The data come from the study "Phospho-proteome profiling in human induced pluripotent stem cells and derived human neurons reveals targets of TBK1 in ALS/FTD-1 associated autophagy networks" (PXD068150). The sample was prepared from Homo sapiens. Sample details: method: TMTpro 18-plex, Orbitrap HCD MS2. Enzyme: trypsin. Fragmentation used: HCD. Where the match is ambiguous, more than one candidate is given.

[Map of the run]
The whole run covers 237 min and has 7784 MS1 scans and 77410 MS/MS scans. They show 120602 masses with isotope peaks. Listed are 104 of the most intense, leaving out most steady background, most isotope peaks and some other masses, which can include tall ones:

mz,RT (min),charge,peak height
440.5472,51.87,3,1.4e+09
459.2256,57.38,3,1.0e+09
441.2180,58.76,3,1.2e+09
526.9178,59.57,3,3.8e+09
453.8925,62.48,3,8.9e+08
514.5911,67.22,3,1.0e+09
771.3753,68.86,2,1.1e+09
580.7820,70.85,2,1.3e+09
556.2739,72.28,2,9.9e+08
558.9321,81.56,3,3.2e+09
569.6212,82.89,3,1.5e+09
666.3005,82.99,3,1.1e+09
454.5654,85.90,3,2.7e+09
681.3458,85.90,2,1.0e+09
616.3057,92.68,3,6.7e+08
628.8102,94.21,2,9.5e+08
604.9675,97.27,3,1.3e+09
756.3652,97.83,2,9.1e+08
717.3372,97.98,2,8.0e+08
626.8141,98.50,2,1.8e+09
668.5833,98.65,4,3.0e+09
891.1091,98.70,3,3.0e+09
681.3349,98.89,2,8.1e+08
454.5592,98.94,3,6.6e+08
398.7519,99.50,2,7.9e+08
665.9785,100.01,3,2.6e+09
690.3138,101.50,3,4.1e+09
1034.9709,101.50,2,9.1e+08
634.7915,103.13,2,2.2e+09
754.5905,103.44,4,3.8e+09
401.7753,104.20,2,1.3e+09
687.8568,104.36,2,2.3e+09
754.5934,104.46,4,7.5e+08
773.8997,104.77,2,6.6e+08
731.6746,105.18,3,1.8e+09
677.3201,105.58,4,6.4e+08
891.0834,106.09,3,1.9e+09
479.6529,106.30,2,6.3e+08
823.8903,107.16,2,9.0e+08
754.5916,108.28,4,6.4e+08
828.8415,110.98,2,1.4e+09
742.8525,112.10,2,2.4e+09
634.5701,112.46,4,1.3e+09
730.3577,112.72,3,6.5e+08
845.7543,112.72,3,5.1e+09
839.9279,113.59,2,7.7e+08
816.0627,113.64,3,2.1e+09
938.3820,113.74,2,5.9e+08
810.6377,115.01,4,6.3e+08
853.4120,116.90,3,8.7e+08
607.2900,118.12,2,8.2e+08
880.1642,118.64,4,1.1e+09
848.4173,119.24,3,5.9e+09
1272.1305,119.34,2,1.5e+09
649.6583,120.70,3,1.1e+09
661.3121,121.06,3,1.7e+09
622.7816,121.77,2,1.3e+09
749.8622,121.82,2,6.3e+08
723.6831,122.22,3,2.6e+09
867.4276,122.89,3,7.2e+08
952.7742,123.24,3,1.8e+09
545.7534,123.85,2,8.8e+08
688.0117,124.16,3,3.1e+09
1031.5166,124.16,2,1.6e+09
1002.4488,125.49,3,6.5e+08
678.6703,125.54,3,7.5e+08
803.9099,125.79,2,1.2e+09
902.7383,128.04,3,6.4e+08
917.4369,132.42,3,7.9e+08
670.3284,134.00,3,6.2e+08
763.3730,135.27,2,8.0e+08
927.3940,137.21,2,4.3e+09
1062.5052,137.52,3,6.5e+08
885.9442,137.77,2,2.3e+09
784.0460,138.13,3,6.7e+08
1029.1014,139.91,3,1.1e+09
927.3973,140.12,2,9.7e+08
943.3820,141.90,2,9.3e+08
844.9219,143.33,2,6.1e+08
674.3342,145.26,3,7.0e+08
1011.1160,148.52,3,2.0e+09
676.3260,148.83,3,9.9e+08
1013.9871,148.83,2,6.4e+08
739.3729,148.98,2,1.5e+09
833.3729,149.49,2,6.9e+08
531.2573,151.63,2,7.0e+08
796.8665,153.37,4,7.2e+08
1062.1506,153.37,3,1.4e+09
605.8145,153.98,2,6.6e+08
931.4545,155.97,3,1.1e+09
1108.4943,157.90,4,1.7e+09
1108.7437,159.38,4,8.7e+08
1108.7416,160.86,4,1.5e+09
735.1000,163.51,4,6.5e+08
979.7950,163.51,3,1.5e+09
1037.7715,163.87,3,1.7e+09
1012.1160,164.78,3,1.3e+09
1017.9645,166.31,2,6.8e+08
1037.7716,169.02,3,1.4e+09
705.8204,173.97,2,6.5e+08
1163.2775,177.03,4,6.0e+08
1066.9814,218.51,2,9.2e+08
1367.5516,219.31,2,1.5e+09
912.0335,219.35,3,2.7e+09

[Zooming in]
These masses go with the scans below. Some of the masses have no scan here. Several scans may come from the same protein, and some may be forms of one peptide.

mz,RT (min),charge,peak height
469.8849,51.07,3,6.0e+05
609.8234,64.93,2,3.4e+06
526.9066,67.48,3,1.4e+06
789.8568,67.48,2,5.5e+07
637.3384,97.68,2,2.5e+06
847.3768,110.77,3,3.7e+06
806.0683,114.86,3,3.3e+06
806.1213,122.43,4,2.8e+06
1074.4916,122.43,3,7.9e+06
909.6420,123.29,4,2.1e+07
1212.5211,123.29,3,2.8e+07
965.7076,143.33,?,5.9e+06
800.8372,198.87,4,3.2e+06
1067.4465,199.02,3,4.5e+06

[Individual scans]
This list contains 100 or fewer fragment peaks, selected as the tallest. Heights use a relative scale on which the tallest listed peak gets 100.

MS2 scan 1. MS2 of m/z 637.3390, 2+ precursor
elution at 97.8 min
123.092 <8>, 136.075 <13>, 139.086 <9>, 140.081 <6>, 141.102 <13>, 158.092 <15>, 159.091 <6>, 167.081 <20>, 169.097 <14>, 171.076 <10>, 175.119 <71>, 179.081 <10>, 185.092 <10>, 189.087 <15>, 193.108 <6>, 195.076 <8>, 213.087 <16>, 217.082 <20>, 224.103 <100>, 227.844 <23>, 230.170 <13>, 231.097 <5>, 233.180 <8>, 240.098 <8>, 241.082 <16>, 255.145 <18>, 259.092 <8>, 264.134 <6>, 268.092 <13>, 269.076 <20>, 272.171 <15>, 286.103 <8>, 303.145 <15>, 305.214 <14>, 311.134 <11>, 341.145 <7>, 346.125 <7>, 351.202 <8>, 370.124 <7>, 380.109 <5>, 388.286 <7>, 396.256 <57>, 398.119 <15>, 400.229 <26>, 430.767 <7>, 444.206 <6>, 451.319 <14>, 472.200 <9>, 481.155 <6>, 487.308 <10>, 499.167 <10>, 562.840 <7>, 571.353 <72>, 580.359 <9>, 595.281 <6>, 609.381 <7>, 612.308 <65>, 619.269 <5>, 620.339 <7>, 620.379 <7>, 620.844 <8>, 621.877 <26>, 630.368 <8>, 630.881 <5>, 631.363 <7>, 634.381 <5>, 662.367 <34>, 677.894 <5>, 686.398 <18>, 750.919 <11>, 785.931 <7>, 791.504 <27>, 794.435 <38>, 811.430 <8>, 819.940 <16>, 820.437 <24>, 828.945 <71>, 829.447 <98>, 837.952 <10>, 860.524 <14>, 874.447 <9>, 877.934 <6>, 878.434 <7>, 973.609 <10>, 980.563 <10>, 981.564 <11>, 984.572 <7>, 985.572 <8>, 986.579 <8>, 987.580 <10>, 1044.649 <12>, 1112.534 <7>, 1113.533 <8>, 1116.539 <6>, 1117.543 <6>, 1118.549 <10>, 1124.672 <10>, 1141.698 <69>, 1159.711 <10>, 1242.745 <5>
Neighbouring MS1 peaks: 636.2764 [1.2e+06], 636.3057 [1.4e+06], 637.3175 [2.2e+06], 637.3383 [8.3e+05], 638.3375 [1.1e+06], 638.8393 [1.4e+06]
Peak annotations: {"y_1-NH3": 158.09, "y_1": 175.12, "y_2-NH3": 255.15, "y_2": 272.17, "tag ion": 305.21, "y_3": 400.23, "y_5-NH3": 595.28, "y_5": 612.31, "b_3": 662.37, "b_5": 874.45}
Best candidate: (+304.21)-ELDPDQPR
Confidence in the match: 0.90
Source protein: Integrator complex subunit 6 (INTS6, Q9UL03)

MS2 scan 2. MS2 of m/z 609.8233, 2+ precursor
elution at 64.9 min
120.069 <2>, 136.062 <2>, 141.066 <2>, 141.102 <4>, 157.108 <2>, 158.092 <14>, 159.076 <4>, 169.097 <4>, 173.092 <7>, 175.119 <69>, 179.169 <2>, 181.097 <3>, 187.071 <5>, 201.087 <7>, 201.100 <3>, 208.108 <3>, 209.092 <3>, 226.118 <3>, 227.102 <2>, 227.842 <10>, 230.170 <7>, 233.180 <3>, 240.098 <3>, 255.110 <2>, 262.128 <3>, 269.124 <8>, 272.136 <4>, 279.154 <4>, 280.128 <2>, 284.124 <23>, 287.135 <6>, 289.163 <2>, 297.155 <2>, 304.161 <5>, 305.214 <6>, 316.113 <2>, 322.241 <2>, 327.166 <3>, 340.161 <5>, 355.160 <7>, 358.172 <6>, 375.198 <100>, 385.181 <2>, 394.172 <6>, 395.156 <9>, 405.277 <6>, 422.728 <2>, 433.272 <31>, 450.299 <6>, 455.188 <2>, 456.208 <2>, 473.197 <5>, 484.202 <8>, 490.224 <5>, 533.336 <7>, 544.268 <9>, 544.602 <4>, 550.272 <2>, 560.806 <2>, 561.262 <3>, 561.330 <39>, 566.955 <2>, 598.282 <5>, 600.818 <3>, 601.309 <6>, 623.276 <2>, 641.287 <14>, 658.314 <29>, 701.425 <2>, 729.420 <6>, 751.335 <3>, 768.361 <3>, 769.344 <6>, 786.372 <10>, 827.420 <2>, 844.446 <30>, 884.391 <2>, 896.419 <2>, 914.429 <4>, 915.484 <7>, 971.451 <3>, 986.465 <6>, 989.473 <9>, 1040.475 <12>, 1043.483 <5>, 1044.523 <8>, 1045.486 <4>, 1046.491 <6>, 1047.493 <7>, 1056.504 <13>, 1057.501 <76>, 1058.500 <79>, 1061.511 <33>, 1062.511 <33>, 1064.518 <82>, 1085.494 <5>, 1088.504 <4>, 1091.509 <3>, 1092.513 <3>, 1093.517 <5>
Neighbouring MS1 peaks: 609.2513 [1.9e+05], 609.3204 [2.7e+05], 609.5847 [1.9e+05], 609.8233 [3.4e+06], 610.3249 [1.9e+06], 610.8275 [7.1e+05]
Peak annotations: {"internal PA-CO": 141.10, "y_1-H2O": 157.11, "y_1-NH3": 158.09, "internal AD-CO": 159.08, "internal PA": 169.10, "internal AE-CO": 173.09, "y_1": 175.12, "internal AD": 187.07, "internal AE": 201.09, "internal QP": 226.12, "internal PAD": 284.12, "y_2-NH3": 287.14, "internal QPA": 297.16, "y_2": 304.16, "tag ion": 305.21, "internal DAE": 316.11, "internal PADA": 355.16, "y_3-NH3": 358.17, "y_3": 375.20, "a_1": 405.28, "b_1": 433.27, "y_4-NH3": 473.20, "internal PADAE": 484.20, "y_4": 490.22, "a_2": 533.34, "y_5": 561.26, "b_2": 561.33, "parent-H2O++": 600.82, "parent-NH3++": 601.31, "y_6-NH3": 641.29, "y_6": 658.31, "a_4": 701.43, "b_4": 729.42, "y_7-H2O": 768.36, "y_7-NH3": 769.34, "y_7": 786.37, "b_5-NH3": 827.42, "b_5": 844.45, "b_6": 915.48, "b_7": 1044.52}
Best candidate: (+304.21)-QQPADAER
Confidence in the match: 0.99
Source protein: Polyadenylate-binding protein 1 (PABPC1, P11940) (or a close relative)

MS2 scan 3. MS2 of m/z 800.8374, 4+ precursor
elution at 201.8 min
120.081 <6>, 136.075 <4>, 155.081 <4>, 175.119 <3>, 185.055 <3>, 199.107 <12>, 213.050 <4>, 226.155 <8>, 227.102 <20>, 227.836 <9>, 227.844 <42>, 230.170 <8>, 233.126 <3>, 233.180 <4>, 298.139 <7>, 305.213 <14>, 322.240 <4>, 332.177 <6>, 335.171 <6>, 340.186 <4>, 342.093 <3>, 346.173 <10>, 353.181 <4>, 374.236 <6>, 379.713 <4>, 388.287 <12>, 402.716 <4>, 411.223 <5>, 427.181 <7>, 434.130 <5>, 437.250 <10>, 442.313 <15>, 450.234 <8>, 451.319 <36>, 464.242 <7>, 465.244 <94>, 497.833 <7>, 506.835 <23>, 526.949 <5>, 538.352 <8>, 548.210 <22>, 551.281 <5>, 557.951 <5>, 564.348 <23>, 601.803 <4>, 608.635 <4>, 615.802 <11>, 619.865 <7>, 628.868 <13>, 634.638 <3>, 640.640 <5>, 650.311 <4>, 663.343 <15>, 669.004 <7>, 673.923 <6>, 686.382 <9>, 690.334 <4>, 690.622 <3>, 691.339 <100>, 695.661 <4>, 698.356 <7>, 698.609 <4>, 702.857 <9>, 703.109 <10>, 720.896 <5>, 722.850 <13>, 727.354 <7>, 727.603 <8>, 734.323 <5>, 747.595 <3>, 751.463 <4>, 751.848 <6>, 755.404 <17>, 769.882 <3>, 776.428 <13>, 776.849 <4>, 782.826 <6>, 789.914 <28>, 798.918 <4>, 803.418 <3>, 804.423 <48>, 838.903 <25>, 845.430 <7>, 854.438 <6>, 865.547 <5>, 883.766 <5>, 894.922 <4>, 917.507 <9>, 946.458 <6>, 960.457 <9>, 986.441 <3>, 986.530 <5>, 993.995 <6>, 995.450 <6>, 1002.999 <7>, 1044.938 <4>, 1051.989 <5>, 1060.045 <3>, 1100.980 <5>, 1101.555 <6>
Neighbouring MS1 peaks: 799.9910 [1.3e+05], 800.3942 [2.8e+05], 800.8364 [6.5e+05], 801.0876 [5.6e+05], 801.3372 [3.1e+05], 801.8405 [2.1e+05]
Peak annotations: {"internal PE-CO": 199.11, "internal PE": 227.10, "tag ion": 305.21, "internal PEI": 340.19, "a_1": 437.25, "y_2++": 442.31, "y_1": 451.32, "b_1": 465.24, "y_3-H2O++": 497.83, "y_3++": 506.84, "y_4++": 564.35, "y_5-H2O++": 619.87, "y_5++": 628.87, "a_3": 663.34, "y_6++": 686.38, "b_3": 691.34, "y_7-H3PO4++": 720.90, "y_7++": 769.88, "a_4": 776.43, "b_4": 804.42, "b_5": 917.51, "b_6-H3PO4": 986.53, "b_7-H3PO4": 1101.56}
Best candidate: (+304.21)-C(+57.02)PEILS(+79.97)DES(+79.97)S(+79.97)S(+79.97)DEDEK(+304.21)K(+304.21)
Confidence in the match: 0.98
Source protein: Protein DEK (DEK, P35659)

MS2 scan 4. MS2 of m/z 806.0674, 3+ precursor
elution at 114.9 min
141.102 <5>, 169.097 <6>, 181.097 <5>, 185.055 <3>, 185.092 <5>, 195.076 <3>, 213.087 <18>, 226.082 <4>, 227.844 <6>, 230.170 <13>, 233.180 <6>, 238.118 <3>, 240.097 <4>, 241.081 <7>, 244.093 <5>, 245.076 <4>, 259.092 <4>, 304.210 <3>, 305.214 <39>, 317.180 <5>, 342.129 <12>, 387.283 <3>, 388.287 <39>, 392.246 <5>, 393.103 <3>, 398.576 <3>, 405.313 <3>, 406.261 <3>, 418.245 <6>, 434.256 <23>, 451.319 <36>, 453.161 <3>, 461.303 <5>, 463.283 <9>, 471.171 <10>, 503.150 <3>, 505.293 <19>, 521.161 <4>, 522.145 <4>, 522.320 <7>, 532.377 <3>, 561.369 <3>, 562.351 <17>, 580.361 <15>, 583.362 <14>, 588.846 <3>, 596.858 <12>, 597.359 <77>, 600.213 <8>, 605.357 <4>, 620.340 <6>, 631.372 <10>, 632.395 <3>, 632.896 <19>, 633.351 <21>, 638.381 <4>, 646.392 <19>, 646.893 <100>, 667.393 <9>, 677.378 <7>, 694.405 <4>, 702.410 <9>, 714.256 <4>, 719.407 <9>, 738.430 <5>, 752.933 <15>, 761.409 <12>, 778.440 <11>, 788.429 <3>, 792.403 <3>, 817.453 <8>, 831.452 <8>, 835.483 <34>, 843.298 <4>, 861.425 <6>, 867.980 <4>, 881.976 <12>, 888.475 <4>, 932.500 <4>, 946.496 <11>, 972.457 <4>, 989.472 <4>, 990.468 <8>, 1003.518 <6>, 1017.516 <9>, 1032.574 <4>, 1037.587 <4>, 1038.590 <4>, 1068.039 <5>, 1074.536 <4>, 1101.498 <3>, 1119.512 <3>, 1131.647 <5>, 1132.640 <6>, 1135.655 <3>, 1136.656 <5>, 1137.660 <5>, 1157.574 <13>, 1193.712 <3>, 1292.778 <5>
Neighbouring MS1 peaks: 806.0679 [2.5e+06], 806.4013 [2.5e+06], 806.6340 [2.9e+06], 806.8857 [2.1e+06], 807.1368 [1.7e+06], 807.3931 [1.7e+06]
Peak annotations: {"tag ion": 305.21, "b_1": 392.25, "y_5++": 418.25, "y_1": 451.32, "b_2": 463.28, "y_2-H2O": 562.35, "y_2": 580.36, "b_4": 631.37, "y_3": 667.39, "b_5": 702.41, "y_4": 738.43, "b_6": 831.45, "y_5": 835.48, "b_7": 888.48, "b_8": 1017.52, "b_9": 1074.54, "b_10-H3PO4": 1157.57}
Best candidate: (+304.21)-SAPAAEGEGT(+79.97)PTQPASEK(+304.21)
Confidence in the match: 0.90
Other possibilities: (+304.21)-SAPAAEGEGTPT(+79.97)QPASEK(+304.21) (confidence 0.05)
Localization is not certain.
Source protein: Protein DEK (DEK, P35659)

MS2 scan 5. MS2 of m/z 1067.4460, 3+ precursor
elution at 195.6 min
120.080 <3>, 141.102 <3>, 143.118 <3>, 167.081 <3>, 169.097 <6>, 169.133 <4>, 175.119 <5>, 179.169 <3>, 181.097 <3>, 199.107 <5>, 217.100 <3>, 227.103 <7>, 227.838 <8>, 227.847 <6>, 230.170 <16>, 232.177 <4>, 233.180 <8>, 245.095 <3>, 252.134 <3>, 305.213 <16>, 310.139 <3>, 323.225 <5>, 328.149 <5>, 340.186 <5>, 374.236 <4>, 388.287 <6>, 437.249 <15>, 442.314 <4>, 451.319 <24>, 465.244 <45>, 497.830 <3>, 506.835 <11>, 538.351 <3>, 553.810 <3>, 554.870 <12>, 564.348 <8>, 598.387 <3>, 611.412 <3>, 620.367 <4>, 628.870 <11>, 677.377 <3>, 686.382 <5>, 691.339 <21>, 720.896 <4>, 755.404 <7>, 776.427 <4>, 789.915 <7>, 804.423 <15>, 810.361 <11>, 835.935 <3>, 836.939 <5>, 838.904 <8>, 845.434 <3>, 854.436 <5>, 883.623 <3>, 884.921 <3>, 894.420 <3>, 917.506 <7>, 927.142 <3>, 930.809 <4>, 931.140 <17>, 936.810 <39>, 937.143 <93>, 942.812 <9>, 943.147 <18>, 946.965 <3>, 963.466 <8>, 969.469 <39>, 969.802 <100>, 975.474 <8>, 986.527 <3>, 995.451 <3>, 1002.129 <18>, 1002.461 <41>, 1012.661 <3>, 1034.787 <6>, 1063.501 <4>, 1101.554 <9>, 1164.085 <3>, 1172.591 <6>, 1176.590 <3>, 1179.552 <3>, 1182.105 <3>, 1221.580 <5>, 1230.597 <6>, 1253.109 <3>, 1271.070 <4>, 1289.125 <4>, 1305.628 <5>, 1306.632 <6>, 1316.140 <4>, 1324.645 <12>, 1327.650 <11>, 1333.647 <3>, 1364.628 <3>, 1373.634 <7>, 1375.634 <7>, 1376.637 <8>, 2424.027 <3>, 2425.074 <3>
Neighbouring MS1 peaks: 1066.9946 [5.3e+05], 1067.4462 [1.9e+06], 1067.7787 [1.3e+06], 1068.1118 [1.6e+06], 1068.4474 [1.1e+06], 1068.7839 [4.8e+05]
Same neutral mass as scan 3, in a different charge state, but 6 min earlier. Shared peaks include that scan's b_4, b_5, y_1, y_2++, y_3++, y_4++, y_5++ and y_6++.
Peak annotations: {"tag ion": 305.21, "internal PEI": 340.19, "a_1": 437.25, "y_2++": 442.31, "y_1": 451.32, "b_1": 465.24, "y_3-H2O++": 497.83, "y_3++": 506.84, "y_4++": 564.35, "y_5++": 628.87, "y_6-H2O++": 677.38, "y_6++": 686.38, "b_3": 691.34, "y_7-H3PO4++": 720.90, "a_4": 776.43, "b_4": 804.42, "y_2": 883.62, "b_5": 917.51, "b_6-H3PO4": 986.53, "y_3": 1012.66, "parent-H3PO4+++": 1034.79, "b_7-H3PO4": 1101.55, "b_8-H3PO4": 1230.60}
Best candidate: (+304.21)-C(+57.02)PEILS(+79.97)DES(+79.97)S(+79.97)S(+79.97)DEDEK(+304.21)K(+304.21)
Confidence in the match: 0.98
Source protein: Protein DEK (DEK, P35659)

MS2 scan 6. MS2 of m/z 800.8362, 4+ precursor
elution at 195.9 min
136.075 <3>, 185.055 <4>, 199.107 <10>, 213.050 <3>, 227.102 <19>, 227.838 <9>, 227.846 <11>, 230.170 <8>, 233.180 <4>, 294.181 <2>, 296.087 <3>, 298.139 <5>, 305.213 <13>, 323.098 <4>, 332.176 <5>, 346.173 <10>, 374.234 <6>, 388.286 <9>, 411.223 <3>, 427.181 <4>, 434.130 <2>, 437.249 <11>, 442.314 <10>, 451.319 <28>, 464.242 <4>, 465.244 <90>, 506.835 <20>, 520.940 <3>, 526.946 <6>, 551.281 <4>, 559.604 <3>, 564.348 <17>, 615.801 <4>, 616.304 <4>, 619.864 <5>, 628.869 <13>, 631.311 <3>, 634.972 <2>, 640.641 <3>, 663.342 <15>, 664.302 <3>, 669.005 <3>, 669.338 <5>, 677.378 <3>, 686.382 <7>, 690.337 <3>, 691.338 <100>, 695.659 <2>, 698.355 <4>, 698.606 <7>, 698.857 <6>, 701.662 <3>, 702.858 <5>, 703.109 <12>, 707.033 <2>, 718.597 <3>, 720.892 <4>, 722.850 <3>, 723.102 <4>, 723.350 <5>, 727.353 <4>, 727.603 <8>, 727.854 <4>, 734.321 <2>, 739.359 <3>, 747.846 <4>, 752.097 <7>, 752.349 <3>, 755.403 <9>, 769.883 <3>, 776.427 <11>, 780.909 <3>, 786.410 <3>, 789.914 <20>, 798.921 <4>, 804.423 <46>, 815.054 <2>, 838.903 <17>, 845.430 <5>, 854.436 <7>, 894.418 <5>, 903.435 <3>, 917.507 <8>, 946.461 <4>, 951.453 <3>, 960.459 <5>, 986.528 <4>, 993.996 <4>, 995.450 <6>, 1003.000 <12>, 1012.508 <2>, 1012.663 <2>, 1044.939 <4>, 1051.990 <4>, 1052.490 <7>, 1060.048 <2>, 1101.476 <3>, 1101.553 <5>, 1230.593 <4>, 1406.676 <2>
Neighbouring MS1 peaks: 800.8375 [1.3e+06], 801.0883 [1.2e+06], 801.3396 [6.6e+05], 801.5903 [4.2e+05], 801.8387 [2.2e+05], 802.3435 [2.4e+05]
The same neutral mass as scan 5, in a different charge state and at about the same time. Recurring here: scan 5's b_5, y_1, y_2++, y_3, y_3++, y_4++, y_5++ and y_6++.
Peak annotations: {"internal PE-CO": 199.11, "internal PE": 227.10, "tag ion": 305.21, "a_1": 437.25, "y_2++": 442.31, "y_1": 451.32, "b_1": 465.24, "y_3++": 506.84, "y_4++": 564.35, "y_5-H2O++": 619.86, "y_5++": 628.87, "a_3": 663.34, "y_6-H2O++": 677.38, "y_6++": 686.38, "b_3": 691.34, "y_7-H3PO4++": 720.89, "y_7++": 769.88, "a_4": 776.43, "b_4-H2O": 786.41, "b_4": 804.42, "b_5": 917.51, "b_6-H3PO4": 986.53, "y_3": 1012.66, "b_7-H3PO4": 1101.55, "b_8-H3PO4": 1230.59}
Best candidate: (+304.21)-C(+57.02)PEILS(+79.97)DES(+79.97)S(+79.97)S(+79.97)DEDEK(+304.21)K(+304.21)
Confidence in the match: 0.98
Source protein: Protein DEK (DEK, P35659)

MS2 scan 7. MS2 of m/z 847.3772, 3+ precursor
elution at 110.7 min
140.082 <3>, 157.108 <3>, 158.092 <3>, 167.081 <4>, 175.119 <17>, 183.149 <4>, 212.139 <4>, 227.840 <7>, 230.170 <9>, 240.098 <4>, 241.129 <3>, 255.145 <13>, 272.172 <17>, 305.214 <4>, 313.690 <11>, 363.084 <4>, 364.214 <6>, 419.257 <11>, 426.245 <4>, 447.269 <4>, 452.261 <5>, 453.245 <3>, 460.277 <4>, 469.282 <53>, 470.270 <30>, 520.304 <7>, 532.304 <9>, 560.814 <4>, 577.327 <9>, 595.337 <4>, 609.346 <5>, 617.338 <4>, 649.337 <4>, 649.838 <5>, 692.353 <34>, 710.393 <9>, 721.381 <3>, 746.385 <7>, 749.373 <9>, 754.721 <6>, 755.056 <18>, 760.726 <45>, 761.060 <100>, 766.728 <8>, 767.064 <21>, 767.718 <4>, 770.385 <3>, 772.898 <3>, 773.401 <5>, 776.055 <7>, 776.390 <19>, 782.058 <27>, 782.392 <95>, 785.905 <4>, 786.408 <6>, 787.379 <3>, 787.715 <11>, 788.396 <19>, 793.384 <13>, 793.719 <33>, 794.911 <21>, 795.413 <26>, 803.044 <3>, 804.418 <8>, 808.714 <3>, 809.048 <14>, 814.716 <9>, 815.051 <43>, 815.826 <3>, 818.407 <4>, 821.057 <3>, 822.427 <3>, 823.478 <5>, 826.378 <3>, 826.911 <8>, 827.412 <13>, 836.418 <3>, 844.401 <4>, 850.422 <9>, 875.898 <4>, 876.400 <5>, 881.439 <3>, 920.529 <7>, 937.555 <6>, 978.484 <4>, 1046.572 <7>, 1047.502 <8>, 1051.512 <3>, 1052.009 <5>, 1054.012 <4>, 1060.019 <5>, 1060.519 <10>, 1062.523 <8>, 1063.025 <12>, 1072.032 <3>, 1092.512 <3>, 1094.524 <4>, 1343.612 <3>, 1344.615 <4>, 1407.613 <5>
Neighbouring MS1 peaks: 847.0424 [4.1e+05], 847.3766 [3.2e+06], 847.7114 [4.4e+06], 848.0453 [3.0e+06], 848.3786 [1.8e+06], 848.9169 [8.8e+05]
Peak annotations: {"y_1-H2O": 157.11, "y_1-NH3": 158.09, "y_1": 175.12, "y_2-NH3": 255.15, "y_2": 272.17, "tag ion": 305.21, "y_5++": 313.69, "y_6++": 364.21, "b_1": 419.26, "y_4-H2O": 452.26, "y_4-NH3": 453.25, "y_8-H2O++": 460.28, "y_8++": 469.28, "y_4": 470.27, "b_2": 520.30, "y_10-H2O++": 532.30, "b_3": 577.33, "y_5-NH3": 609.35, "y_12-H2O++": 649.34, "y_12-H2O++ iso1": 649.84, "b_4": 692.35, "y_6-NH3": 710.39, "a_5": 721.38, "b_5": 749.37, "parent-H3PO4+++": 814.72, "y_7-NH3": 823.48, "y_16-H3PO4++": 875.90, "y_16-H3PO4++ iso1": 876.40, "y_8-NH3": 920.53, "y_8": 937.56}
Best candidate: (+304.21)-NTGN(+0.98)GT(+79.97)QS(+79.97)SM(+15.99)GSPLTRPTPR
Confidence in the match: 0.90
Source protein: CLIP-associating protein 2 (CLASP2, O75122)

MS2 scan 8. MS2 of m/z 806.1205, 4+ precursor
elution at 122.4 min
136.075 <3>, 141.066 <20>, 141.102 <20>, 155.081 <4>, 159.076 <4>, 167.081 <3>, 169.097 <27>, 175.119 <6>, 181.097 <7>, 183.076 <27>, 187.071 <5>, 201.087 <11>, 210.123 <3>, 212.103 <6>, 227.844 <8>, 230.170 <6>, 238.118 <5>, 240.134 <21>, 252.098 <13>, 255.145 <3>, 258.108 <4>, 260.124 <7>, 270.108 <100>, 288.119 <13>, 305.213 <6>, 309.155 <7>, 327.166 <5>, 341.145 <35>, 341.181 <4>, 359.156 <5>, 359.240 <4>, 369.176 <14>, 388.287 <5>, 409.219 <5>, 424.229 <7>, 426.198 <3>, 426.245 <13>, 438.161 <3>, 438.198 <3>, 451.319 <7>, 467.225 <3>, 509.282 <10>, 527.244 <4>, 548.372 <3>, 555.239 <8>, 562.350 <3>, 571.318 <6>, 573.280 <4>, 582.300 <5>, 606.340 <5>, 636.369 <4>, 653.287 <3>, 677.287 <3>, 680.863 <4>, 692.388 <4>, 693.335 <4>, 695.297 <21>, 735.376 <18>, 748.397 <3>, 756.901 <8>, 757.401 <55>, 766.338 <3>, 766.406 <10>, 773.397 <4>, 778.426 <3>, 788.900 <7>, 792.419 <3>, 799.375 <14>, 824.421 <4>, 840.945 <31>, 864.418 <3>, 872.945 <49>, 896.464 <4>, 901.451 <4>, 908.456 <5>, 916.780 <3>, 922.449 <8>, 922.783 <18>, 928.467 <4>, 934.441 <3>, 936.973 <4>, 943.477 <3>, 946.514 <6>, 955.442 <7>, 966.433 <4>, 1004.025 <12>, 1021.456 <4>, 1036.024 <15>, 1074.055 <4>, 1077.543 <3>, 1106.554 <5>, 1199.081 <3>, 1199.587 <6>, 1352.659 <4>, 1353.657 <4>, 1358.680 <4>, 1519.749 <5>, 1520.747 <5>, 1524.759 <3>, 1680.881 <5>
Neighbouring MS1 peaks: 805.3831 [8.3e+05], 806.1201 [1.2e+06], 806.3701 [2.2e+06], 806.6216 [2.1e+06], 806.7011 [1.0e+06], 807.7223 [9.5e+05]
Peak annotations: {"y_1": 175.12, "b_2-H2O": 183.08, "b_2": 201.09, "internal APA": 240.13, "y_2-NH3": 255.15, "internal AEG": 258.11, "a_3": 260.12, "b_3-H2O": 270.11, "b_3": 288.12, "tag ion": 305.21, "internal PTQ-H2O": 309.16, "internal PTQ": 327.17, "b_4-H2O": 341.15, "b_4": 359.16, "internal PAAE": 369.18, "y_4-NH3": 409.22, "internal PAAEG": 426.20, "y_4": 426.25, "b_5-H2O": 438.20, "y_5-CH4SO": 509.28, "b_6": 527.24, "internal PAAEGE": 555.24, "y_5": 573.28, "y_13+++": 582.30, "y_9++": 680.86, "y_7-CH4SO": 735.38, "y_11-CH4SO++": 756.90, "b_9-H2O": 766.34, "internal SEK(+304.21)E": 778.43, "y_11++": 788.90, "y_12-CH4SO++": 792.42, "y_7": 799.38, "y_12++": 824.42, "y_13-CH4SO++": 840.95, "y_8-CH4SO": 864.42, "y_13++": 872.95, "y_14-NH3++": 928.47, "y_14++": 936.97, "internal PASEK(+304.21)E": 946.51, "y_16-CH4SO++": 1004.03, "y_16++": 1036.02, "y_17-H3PO4++": 1077.54, "y_20-H3PO4++": 1199.08, "y_20-H3PO4++ iso1": 1199.59, "y_13-CH4SO": 1680.88}
Best candidate: (+42.01)-SASAPAAEGEGT(+79.97)PTQPASEK(+304.21)EPEM(+15.99)PGPR
Confidence in the match: 0.98
Source protein: Protein DEK (DEK, P35659)

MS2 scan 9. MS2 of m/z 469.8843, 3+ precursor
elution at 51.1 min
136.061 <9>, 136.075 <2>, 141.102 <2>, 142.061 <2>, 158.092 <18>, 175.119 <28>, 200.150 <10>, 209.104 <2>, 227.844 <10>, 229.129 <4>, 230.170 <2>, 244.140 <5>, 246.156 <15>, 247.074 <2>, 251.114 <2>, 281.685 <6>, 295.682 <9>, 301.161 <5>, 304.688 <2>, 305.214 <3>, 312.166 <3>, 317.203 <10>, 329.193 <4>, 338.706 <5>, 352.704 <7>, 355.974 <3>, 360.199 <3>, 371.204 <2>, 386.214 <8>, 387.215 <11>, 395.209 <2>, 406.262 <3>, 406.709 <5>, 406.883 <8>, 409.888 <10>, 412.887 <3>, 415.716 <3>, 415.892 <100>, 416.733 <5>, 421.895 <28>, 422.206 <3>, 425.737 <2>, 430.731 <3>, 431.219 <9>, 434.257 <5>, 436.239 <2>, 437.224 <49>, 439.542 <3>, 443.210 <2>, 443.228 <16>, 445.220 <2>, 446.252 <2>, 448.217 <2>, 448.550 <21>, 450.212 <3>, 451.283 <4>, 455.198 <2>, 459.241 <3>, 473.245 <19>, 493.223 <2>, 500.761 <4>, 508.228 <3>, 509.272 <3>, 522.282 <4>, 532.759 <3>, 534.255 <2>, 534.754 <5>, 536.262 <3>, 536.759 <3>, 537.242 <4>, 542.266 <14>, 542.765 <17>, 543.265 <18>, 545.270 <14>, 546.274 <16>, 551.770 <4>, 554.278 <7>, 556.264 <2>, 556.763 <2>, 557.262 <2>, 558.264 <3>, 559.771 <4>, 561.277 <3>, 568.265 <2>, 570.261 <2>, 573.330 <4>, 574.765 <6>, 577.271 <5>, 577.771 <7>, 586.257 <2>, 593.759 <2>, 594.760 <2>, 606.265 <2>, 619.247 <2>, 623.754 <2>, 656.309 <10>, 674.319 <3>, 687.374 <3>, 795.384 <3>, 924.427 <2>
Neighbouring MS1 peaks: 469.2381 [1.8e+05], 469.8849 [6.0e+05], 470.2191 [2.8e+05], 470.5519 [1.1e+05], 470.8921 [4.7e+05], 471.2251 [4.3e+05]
Peak annotations: {"y_1-NH3": 158.09, "y_1": 175.12, "y_2-NH3": 229.13, "y_2": 246.16, "b_2++": 295.68, "tag ion": 305.21, "y_3-CH4SO": 329.19, "b_3++": 352.70, "y_4-CH4SO": 386.21, "b_4-H3PO4++": 387.22, "a_1": 406.26, "b_5-H3PO4++": 430.73, "b_1": 434.26, "parent-H3PO4+++": 437.22, "parent-CH4SO+++": 448.55, "y_4": 450.21, "b_6-H3PO4++": 459.24, "y_5-CH4SO": 473.25, "b_6++": 508.23, "b_7-H3PO4++": 532.76, "y_5": 537.24, "b_2-NH3": 573.33, "y_6-H3PO4": 606.27, "b_3-NH3": 687.37}
Best candidate: (+304.21)-ERNS(+79.97)SGM(+15.99)AR
Confidence in the match: 0.98
Source protein: Protein DEK (DEK, P35659)

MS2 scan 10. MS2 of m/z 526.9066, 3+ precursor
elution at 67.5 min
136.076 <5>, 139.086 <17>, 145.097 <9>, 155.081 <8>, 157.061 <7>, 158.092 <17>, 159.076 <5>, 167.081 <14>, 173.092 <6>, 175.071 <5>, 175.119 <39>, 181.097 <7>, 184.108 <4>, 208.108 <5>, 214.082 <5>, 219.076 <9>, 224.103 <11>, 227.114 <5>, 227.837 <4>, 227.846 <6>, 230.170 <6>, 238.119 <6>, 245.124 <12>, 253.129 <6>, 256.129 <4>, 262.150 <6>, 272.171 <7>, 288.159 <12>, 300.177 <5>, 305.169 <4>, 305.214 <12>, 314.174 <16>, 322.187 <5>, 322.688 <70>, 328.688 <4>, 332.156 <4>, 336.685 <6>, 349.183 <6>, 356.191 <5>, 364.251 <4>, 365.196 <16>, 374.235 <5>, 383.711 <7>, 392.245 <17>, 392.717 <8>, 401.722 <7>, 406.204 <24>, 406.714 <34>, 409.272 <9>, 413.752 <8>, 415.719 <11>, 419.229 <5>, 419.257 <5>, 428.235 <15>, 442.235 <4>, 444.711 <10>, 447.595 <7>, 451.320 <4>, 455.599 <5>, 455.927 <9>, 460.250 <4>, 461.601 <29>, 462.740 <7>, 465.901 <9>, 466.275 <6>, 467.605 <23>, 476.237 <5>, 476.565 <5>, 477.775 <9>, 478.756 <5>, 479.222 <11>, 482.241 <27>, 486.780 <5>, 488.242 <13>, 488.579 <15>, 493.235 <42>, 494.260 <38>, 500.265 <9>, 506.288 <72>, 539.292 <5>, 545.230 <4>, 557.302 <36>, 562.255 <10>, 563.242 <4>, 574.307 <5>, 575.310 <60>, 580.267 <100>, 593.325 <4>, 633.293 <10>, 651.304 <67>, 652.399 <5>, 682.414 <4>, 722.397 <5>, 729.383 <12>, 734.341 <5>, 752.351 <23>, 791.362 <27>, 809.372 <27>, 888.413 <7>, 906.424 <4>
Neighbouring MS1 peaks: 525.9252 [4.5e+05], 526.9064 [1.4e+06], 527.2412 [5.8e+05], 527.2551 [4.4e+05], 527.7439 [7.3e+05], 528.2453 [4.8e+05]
Peak annotations: {"internal TA-CO": 145.10, "internal PG": 155.08, "internal SS-H2O": 157.06, "y_1-NH3": 158.09, "internal GT": 159.08, "internal TA": 173.09, "internal SS": 175.07, "y_1": 175.12, "y_5-H2O++": 238.12, "y_2-NH3": 245.12, "internal PGT": 256.13, "y_2": 262.15, "tag ion": 305.21, "y_3-NH3": 332.16, "y_3": 349.18, "a_1": 364.25, "b_1": 392.25, "y_4": 406.20, "y_10-H2O++": 444.71, "y_5": 493.24, "b_2": 506.29, "y_6-H2O": 562.26, "y_6-NH3": 563.24, "b_3-H3PO4": 575.31, "y_6": 580.27, "y_7-H2O": 633.29, "y_7": 651.30, "b_5-H3PO4": 729.38, "y_8-H2O": 734.34, "y_8": 752.35, "y_9-H2O": 791.36, "y_9": 809.37, "y_10-H2O": 888.41, "y_10": 906.42}
Best candidate: (+304.21)-SNS(+79.97)PGTASSGSSR
Confidence in the match: 0.99
Source protein: Zinc finger C2HC domain-containing protein 1A (ZC2HC1A, Q96GY0)

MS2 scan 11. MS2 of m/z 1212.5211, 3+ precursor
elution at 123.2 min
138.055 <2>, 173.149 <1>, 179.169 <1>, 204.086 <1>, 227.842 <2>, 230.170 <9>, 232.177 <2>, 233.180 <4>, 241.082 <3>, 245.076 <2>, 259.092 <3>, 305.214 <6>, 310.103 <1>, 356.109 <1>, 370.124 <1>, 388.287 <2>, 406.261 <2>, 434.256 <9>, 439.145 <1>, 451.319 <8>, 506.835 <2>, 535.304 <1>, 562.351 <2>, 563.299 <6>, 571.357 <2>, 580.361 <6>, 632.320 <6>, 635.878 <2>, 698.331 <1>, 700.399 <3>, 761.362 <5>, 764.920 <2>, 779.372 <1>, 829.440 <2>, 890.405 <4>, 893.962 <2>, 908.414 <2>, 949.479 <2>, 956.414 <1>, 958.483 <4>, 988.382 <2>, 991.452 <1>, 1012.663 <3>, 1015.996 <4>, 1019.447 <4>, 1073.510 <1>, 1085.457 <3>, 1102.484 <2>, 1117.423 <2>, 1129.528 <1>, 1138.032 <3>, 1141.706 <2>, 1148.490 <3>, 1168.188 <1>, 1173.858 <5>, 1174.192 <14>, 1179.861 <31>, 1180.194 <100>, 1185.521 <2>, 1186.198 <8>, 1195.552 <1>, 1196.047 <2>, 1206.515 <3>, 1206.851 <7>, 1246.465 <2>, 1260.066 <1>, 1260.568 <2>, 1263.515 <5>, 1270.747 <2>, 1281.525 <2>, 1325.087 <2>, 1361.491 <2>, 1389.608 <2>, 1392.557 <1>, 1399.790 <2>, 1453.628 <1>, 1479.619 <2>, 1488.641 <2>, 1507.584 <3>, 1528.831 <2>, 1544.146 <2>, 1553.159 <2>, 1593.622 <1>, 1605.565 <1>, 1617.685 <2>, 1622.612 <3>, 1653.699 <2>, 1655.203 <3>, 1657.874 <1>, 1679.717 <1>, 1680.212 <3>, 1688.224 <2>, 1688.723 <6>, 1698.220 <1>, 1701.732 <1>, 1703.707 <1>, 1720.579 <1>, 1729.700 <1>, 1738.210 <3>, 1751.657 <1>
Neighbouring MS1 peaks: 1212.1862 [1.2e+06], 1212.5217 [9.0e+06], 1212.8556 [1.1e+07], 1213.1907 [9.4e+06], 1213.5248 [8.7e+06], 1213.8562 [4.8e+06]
Peak annotations: {"internal EE-H2O": 241.08, "internal ED": 245.08, "internal EE": 259.09, "tag ion": 305.21, "a_1": 406.26, "b_1": 434.26, "y_1": 451.32, "y_3++": 506.84, "a_2": 535.30, "y_2-H2O": 562.35, "b_2": 563.30, "y_4++": 571.36, "y_2": 580.36, "b_3-H3PO4": 632.32, "y_5++": 635.88, "y_6++": 700.40, "b_4-H3PO4": 761.36, "y_7++": 764.92, "y_8++": 829.44, "b_5-H3PO4": 890.41, "y_9++": 893.96, "y_10-H2O++": 949.48, "y_10++": 958.48, "b_5": 988.38, "y_3": 1012.66, "y_11++": 1016.00, "b_6-H3PO4": 1019.45, "y_12++": 1073.51, "b_6": 1117.42, "y_13++": 1138.03, "y_4": 1141.71, "b_7-H3PO4": 1148.49, "parent-H3PO4+++": 1179.86, "parent-H3PO4+++ iso1": 1180.19, "y_14++": 1195.55, "y_14++ iso1": 1196.05, "parent-H2O+++": 1206.52, "parent-NH3+++": 1206.85, "b_7": 1246.47, "y_15++": 1260.07, "y_15++ iso1": 1260.57, "b_8-H3PO4": 1263.52, "y_5": 1270.75, "b_8": 1361.49, "b_9-H3PO4": 1392.56, "y_6": 1399.79, "y_18++": 1453.63, "b_19-H3PO4++": 1479.62, "b_10-H3PO4": 1507.58, "y_7": 1528.83, "b_10": 1605.57, "b_11-H3PO4": 1622.61, "y_8": 1657.87, "b_11": 1720.58, "b_12-H3PO4": 1751.66}
Best candidate: (+304.21)-EES(+79.97)EEEEDEDDEEEEEEEK(+304.21)EK(+304.21)
Confidence in the match: 0.99
Source protein: Protein DEK (DEK, P35659)

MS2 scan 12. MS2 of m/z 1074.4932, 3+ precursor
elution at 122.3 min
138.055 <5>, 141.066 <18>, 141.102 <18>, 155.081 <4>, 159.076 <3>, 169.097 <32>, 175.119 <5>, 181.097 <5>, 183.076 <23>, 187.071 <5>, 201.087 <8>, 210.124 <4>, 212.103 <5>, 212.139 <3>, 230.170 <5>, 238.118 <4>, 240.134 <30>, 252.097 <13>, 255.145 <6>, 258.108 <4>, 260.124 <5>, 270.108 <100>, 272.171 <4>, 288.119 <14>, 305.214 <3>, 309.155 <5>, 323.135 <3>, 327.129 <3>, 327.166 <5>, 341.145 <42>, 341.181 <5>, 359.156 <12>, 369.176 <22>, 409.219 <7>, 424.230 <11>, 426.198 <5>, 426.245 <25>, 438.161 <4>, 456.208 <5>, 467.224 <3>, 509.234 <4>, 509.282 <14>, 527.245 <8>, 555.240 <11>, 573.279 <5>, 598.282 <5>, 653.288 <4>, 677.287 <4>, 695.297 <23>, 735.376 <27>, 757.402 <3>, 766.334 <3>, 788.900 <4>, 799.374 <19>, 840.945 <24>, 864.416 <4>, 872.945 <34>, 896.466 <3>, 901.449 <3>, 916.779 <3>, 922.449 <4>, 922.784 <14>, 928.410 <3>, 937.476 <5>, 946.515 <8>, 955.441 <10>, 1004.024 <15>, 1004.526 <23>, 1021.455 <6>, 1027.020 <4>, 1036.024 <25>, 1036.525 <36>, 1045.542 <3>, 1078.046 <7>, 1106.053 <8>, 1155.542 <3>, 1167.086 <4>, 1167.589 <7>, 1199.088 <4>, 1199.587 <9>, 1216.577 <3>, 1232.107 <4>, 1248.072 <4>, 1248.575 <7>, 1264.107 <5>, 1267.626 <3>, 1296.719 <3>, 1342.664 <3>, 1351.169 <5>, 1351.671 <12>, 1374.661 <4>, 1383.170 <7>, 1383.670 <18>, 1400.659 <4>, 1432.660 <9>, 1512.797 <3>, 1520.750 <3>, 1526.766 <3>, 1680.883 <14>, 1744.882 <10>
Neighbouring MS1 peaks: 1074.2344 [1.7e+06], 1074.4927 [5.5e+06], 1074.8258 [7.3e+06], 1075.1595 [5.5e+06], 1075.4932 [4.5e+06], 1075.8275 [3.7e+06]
Same neutral mass as scan 8, at another charge and at about the same time. Shared peaks include that scan's b_6, y_1, y_4, y_5, y_7, y_11++, y_13++ and y_16++.
Peak annotations: {"internal AS-H2O": 141.07, "internal AP-CO": 141.10, "internal PG": 155.08, "internal AS": 159.08, "internal AP": 169.10, "y_1": 175.12, "b_2-H2O": 183.08, "internal EG": 187.07, "b_2": 201.09, "internal APA": 240.13, "y_2-NH3": 255.15, "internal AEG": 258.11, "a_3": 260.12, "b_3-H2O": 270.11, "y_2": 272.17, "b_3": 288.12, "tag ion": 305.21, "internal PTQ-H2O": 309.16, "internal PTQ": 327.17, "b_4-H2O": 341.15, "b_4": 359.16, "internal PAAE": 369.18, "y_4-NH3": 409.22, "internal PAAEG": 426.20, "y_4": 426.25, "b_5": 456.21, "b_6-H2O": 509.23, "y_5-CH4SO": 509.28, "b_6": 527.25, "internal PAAEGE": 555.24, "y_5": 573.28, "b_7": 598.28, "y_7-CH4SO": 735.38, "b_9-H2O": 766.33, "y_11++": 788.90, "y_7": 799.37, "y_13-CH4SO++": 840.95, "y_8-CH4SO": 864.42, "y_13++": 872.95, "y_8": 928.41, "internal PASEK(+304.21)E": 946.52, "y_16-CH4SO++": 1004.02, "y_16-CH4SO++ iso1": 1004.53, "y_16-H2O++": 1027.02, "y_16++": 1036.02, "y_16++ iso1": 1036.53, "y_18-H3PO4++": 1106.05, "y_20-H3PO4++": 1199.09, "y_20-H3PO4++ iso1": 1199.59, "y_20++": 1248.07, "y_20++ iso1": 1248.58, "y_9-CH4SO": 1296.72, "y_24-H3PO4++": 1383.17, "y_24-H3PO4++ iso1": 1383.67, "y_11-CH4SO": 1512.80, "y_13-CH4SO": 1680.88, "y_13": 1744.88}
Best candidate: (+42.01)-SASAPAAEGEGT(+79.97)PTQPASEK(+304.21)EPEM(+15.99)PGPR
Confidence in the match: 0.80
Other possibilities: (+42.01)-SASAPAAEGEGTPT(+79.97)QPASEK(+304.21)EPEM(+15.99)PGPR (confidence 0.15)
Localization is not certain.
Source protein: Protein DEK (DEK, P35659)

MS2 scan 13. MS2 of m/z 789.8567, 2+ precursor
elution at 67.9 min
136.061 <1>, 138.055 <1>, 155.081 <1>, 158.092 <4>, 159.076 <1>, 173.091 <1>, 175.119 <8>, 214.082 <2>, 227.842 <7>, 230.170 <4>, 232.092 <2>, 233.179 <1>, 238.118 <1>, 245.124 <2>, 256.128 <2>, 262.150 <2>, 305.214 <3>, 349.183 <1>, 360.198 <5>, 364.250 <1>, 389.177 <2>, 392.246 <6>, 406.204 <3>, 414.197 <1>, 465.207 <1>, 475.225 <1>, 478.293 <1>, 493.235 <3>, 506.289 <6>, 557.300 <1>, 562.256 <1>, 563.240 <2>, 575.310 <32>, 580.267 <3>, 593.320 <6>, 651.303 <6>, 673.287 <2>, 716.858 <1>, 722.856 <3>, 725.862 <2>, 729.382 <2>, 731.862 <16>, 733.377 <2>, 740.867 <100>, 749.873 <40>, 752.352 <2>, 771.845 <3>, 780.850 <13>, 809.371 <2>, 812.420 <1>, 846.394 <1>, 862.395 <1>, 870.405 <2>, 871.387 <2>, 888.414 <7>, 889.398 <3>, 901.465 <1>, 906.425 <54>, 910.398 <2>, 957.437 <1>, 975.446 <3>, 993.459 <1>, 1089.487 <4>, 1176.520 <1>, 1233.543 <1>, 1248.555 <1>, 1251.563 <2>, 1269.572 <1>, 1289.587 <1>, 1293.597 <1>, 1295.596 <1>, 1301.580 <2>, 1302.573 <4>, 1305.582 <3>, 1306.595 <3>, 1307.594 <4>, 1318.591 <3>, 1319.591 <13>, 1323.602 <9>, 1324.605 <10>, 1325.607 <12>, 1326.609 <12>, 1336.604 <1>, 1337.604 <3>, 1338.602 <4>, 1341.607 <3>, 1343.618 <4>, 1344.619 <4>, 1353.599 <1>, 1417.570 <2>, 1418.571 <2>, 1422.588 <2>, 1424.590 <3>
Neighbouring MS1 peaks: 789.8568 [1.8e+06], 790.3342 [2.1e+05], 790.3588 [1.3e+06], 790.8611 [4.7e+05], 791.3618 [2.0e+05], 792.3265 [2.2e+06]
Same neutral mass as scan 10, at another charge and at about the same time. Shared peaks include scan 10's y_3, y_4, y_5, y_6, y_7, y_8, y_9 and y_10.
Peak annotations: {"internal PG": 155.08, "y_1-NH3": 158.09, "internal GT": 159.08, "internal TA": 173.09, "y_1": 175.12, "internal SSG-H2O": 214.08, "internal SSG": 232.09, "internal PGT-H2O": 238.12, "y_2-NH3": 245.12, "internal PGT": 256.13, "y_2": 262.15, "tag ion": 305.21, "y_3": 349.18, "a_1": 364.25, "y_4-NH3": 389.18, "b_1": 392.25, "y_4": 406.20, "internal PGTAS": 414.20, "y_5-H2O": 475.23, "a_2": 478.29, "y_5": 493.24, "b_2": 506.29, "y_6-H2O": 562.26, "y_6-NH3": 563.24, "b_3-H3PO4": 575.31, "y_6": 580.27, "y_7": 651.30, "b_3": 673.29, "b_5-H3PO4": 729.38, "parent-H3PO4++": 740.87, "y_8": 752.35, "parent-H2O++": 780.85, "y_9": 809.37, "y_10-H2O": 888.41, "y_10-NH3": 889.40, "b_7-H3PO4": 901.47, "y_10": 906.43, "b_6-H2O": 910.40, "y_11-H3PO4": 975.45, "y_12-H3PO4": 1089.49}
Best candidate: (+304.21)-SNS(+79.97)PGTASSGSSR
Confidence in the match: 0.99
Source protein: Zinc finger C2HC domain-containing protein 1A (ZC2HC1A, Q96GY0)

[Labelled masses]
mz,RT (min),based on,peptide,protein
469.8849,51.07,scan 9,(+304.21)-ERNS(+79.97)SGM(+15.99)AR,DEK
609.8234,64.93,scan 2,(+304.21)-QQPADAER,PABPC1 (or a close relative)
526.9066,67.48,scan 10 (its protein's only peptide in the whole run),(+304.21)-SNS(+79.97)PGTASSGSSR,ZC2HC1A (rests on one peptide)
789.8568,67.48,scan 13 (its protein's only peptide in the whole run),(+304.21)-SNS(+79.97)PGTASSGSSR,ZC2HC1A (rests on one peptide)
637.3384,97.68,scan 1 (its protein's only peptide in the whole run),(+304.21)-ELDPDQPR,INTS6 (rests on one peptide)
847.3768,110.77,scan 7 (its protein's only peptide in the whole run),(+304.21)-NTGN(+0.98)GT(+79.97)QS(+79.97)SM(+15.99)GSPLTRPTPR,CLASP2 (rests on one peptide)
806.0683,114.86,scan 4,(+304.21)-SAPAAEGEGT(+79.97)PTQPASEK(+304.21) (site uncertain),DEK
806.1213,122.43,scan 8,(+42.01)-SASAPAAEGEGT(+79.97)PTQPASEK(+304.21)EPEM(+15.99)PGPR,DEK
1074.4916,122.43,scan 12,(+42.01)-SASAPAAEGEGT(+79.97)PTQPASEK(+304.21)EPEM(+15.99)PGPR (site uncertain),DEK
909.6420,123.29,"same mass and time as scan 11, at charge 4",(+304.21)-EES(+79.97)EEEEDEDDEEEEEEEK(+304.21)EK(+304.21),DEK
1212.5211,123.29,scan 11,(+304.21)-EES(+79.97)EEEEDEDDEEEEEEEK(+304.21)EK(+304.21),DEK
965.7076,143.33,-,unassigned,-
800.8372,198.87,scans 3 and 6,(+304.21)-C(+57.02)PEILS(+79.97)DES(+79.97)S(+79.97)S(+79.97)DEDEK(+304.21)K(+304.21),DEK
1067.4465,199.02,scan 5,(+304.21)-C(+57.02)PEILS(+79.97)DES(+79.97)S(+79.97)S(+79.97)DEDEK(+304.21)K(+304.21),DEK

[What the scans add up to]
- Scans 3, 4, 5, 6, 8, 9, 11 and 12: 5 peptides of Protein DEK (DEK, P35659). These scans cover residues 2-50, 207-215 and 222-238 of its 375 residues.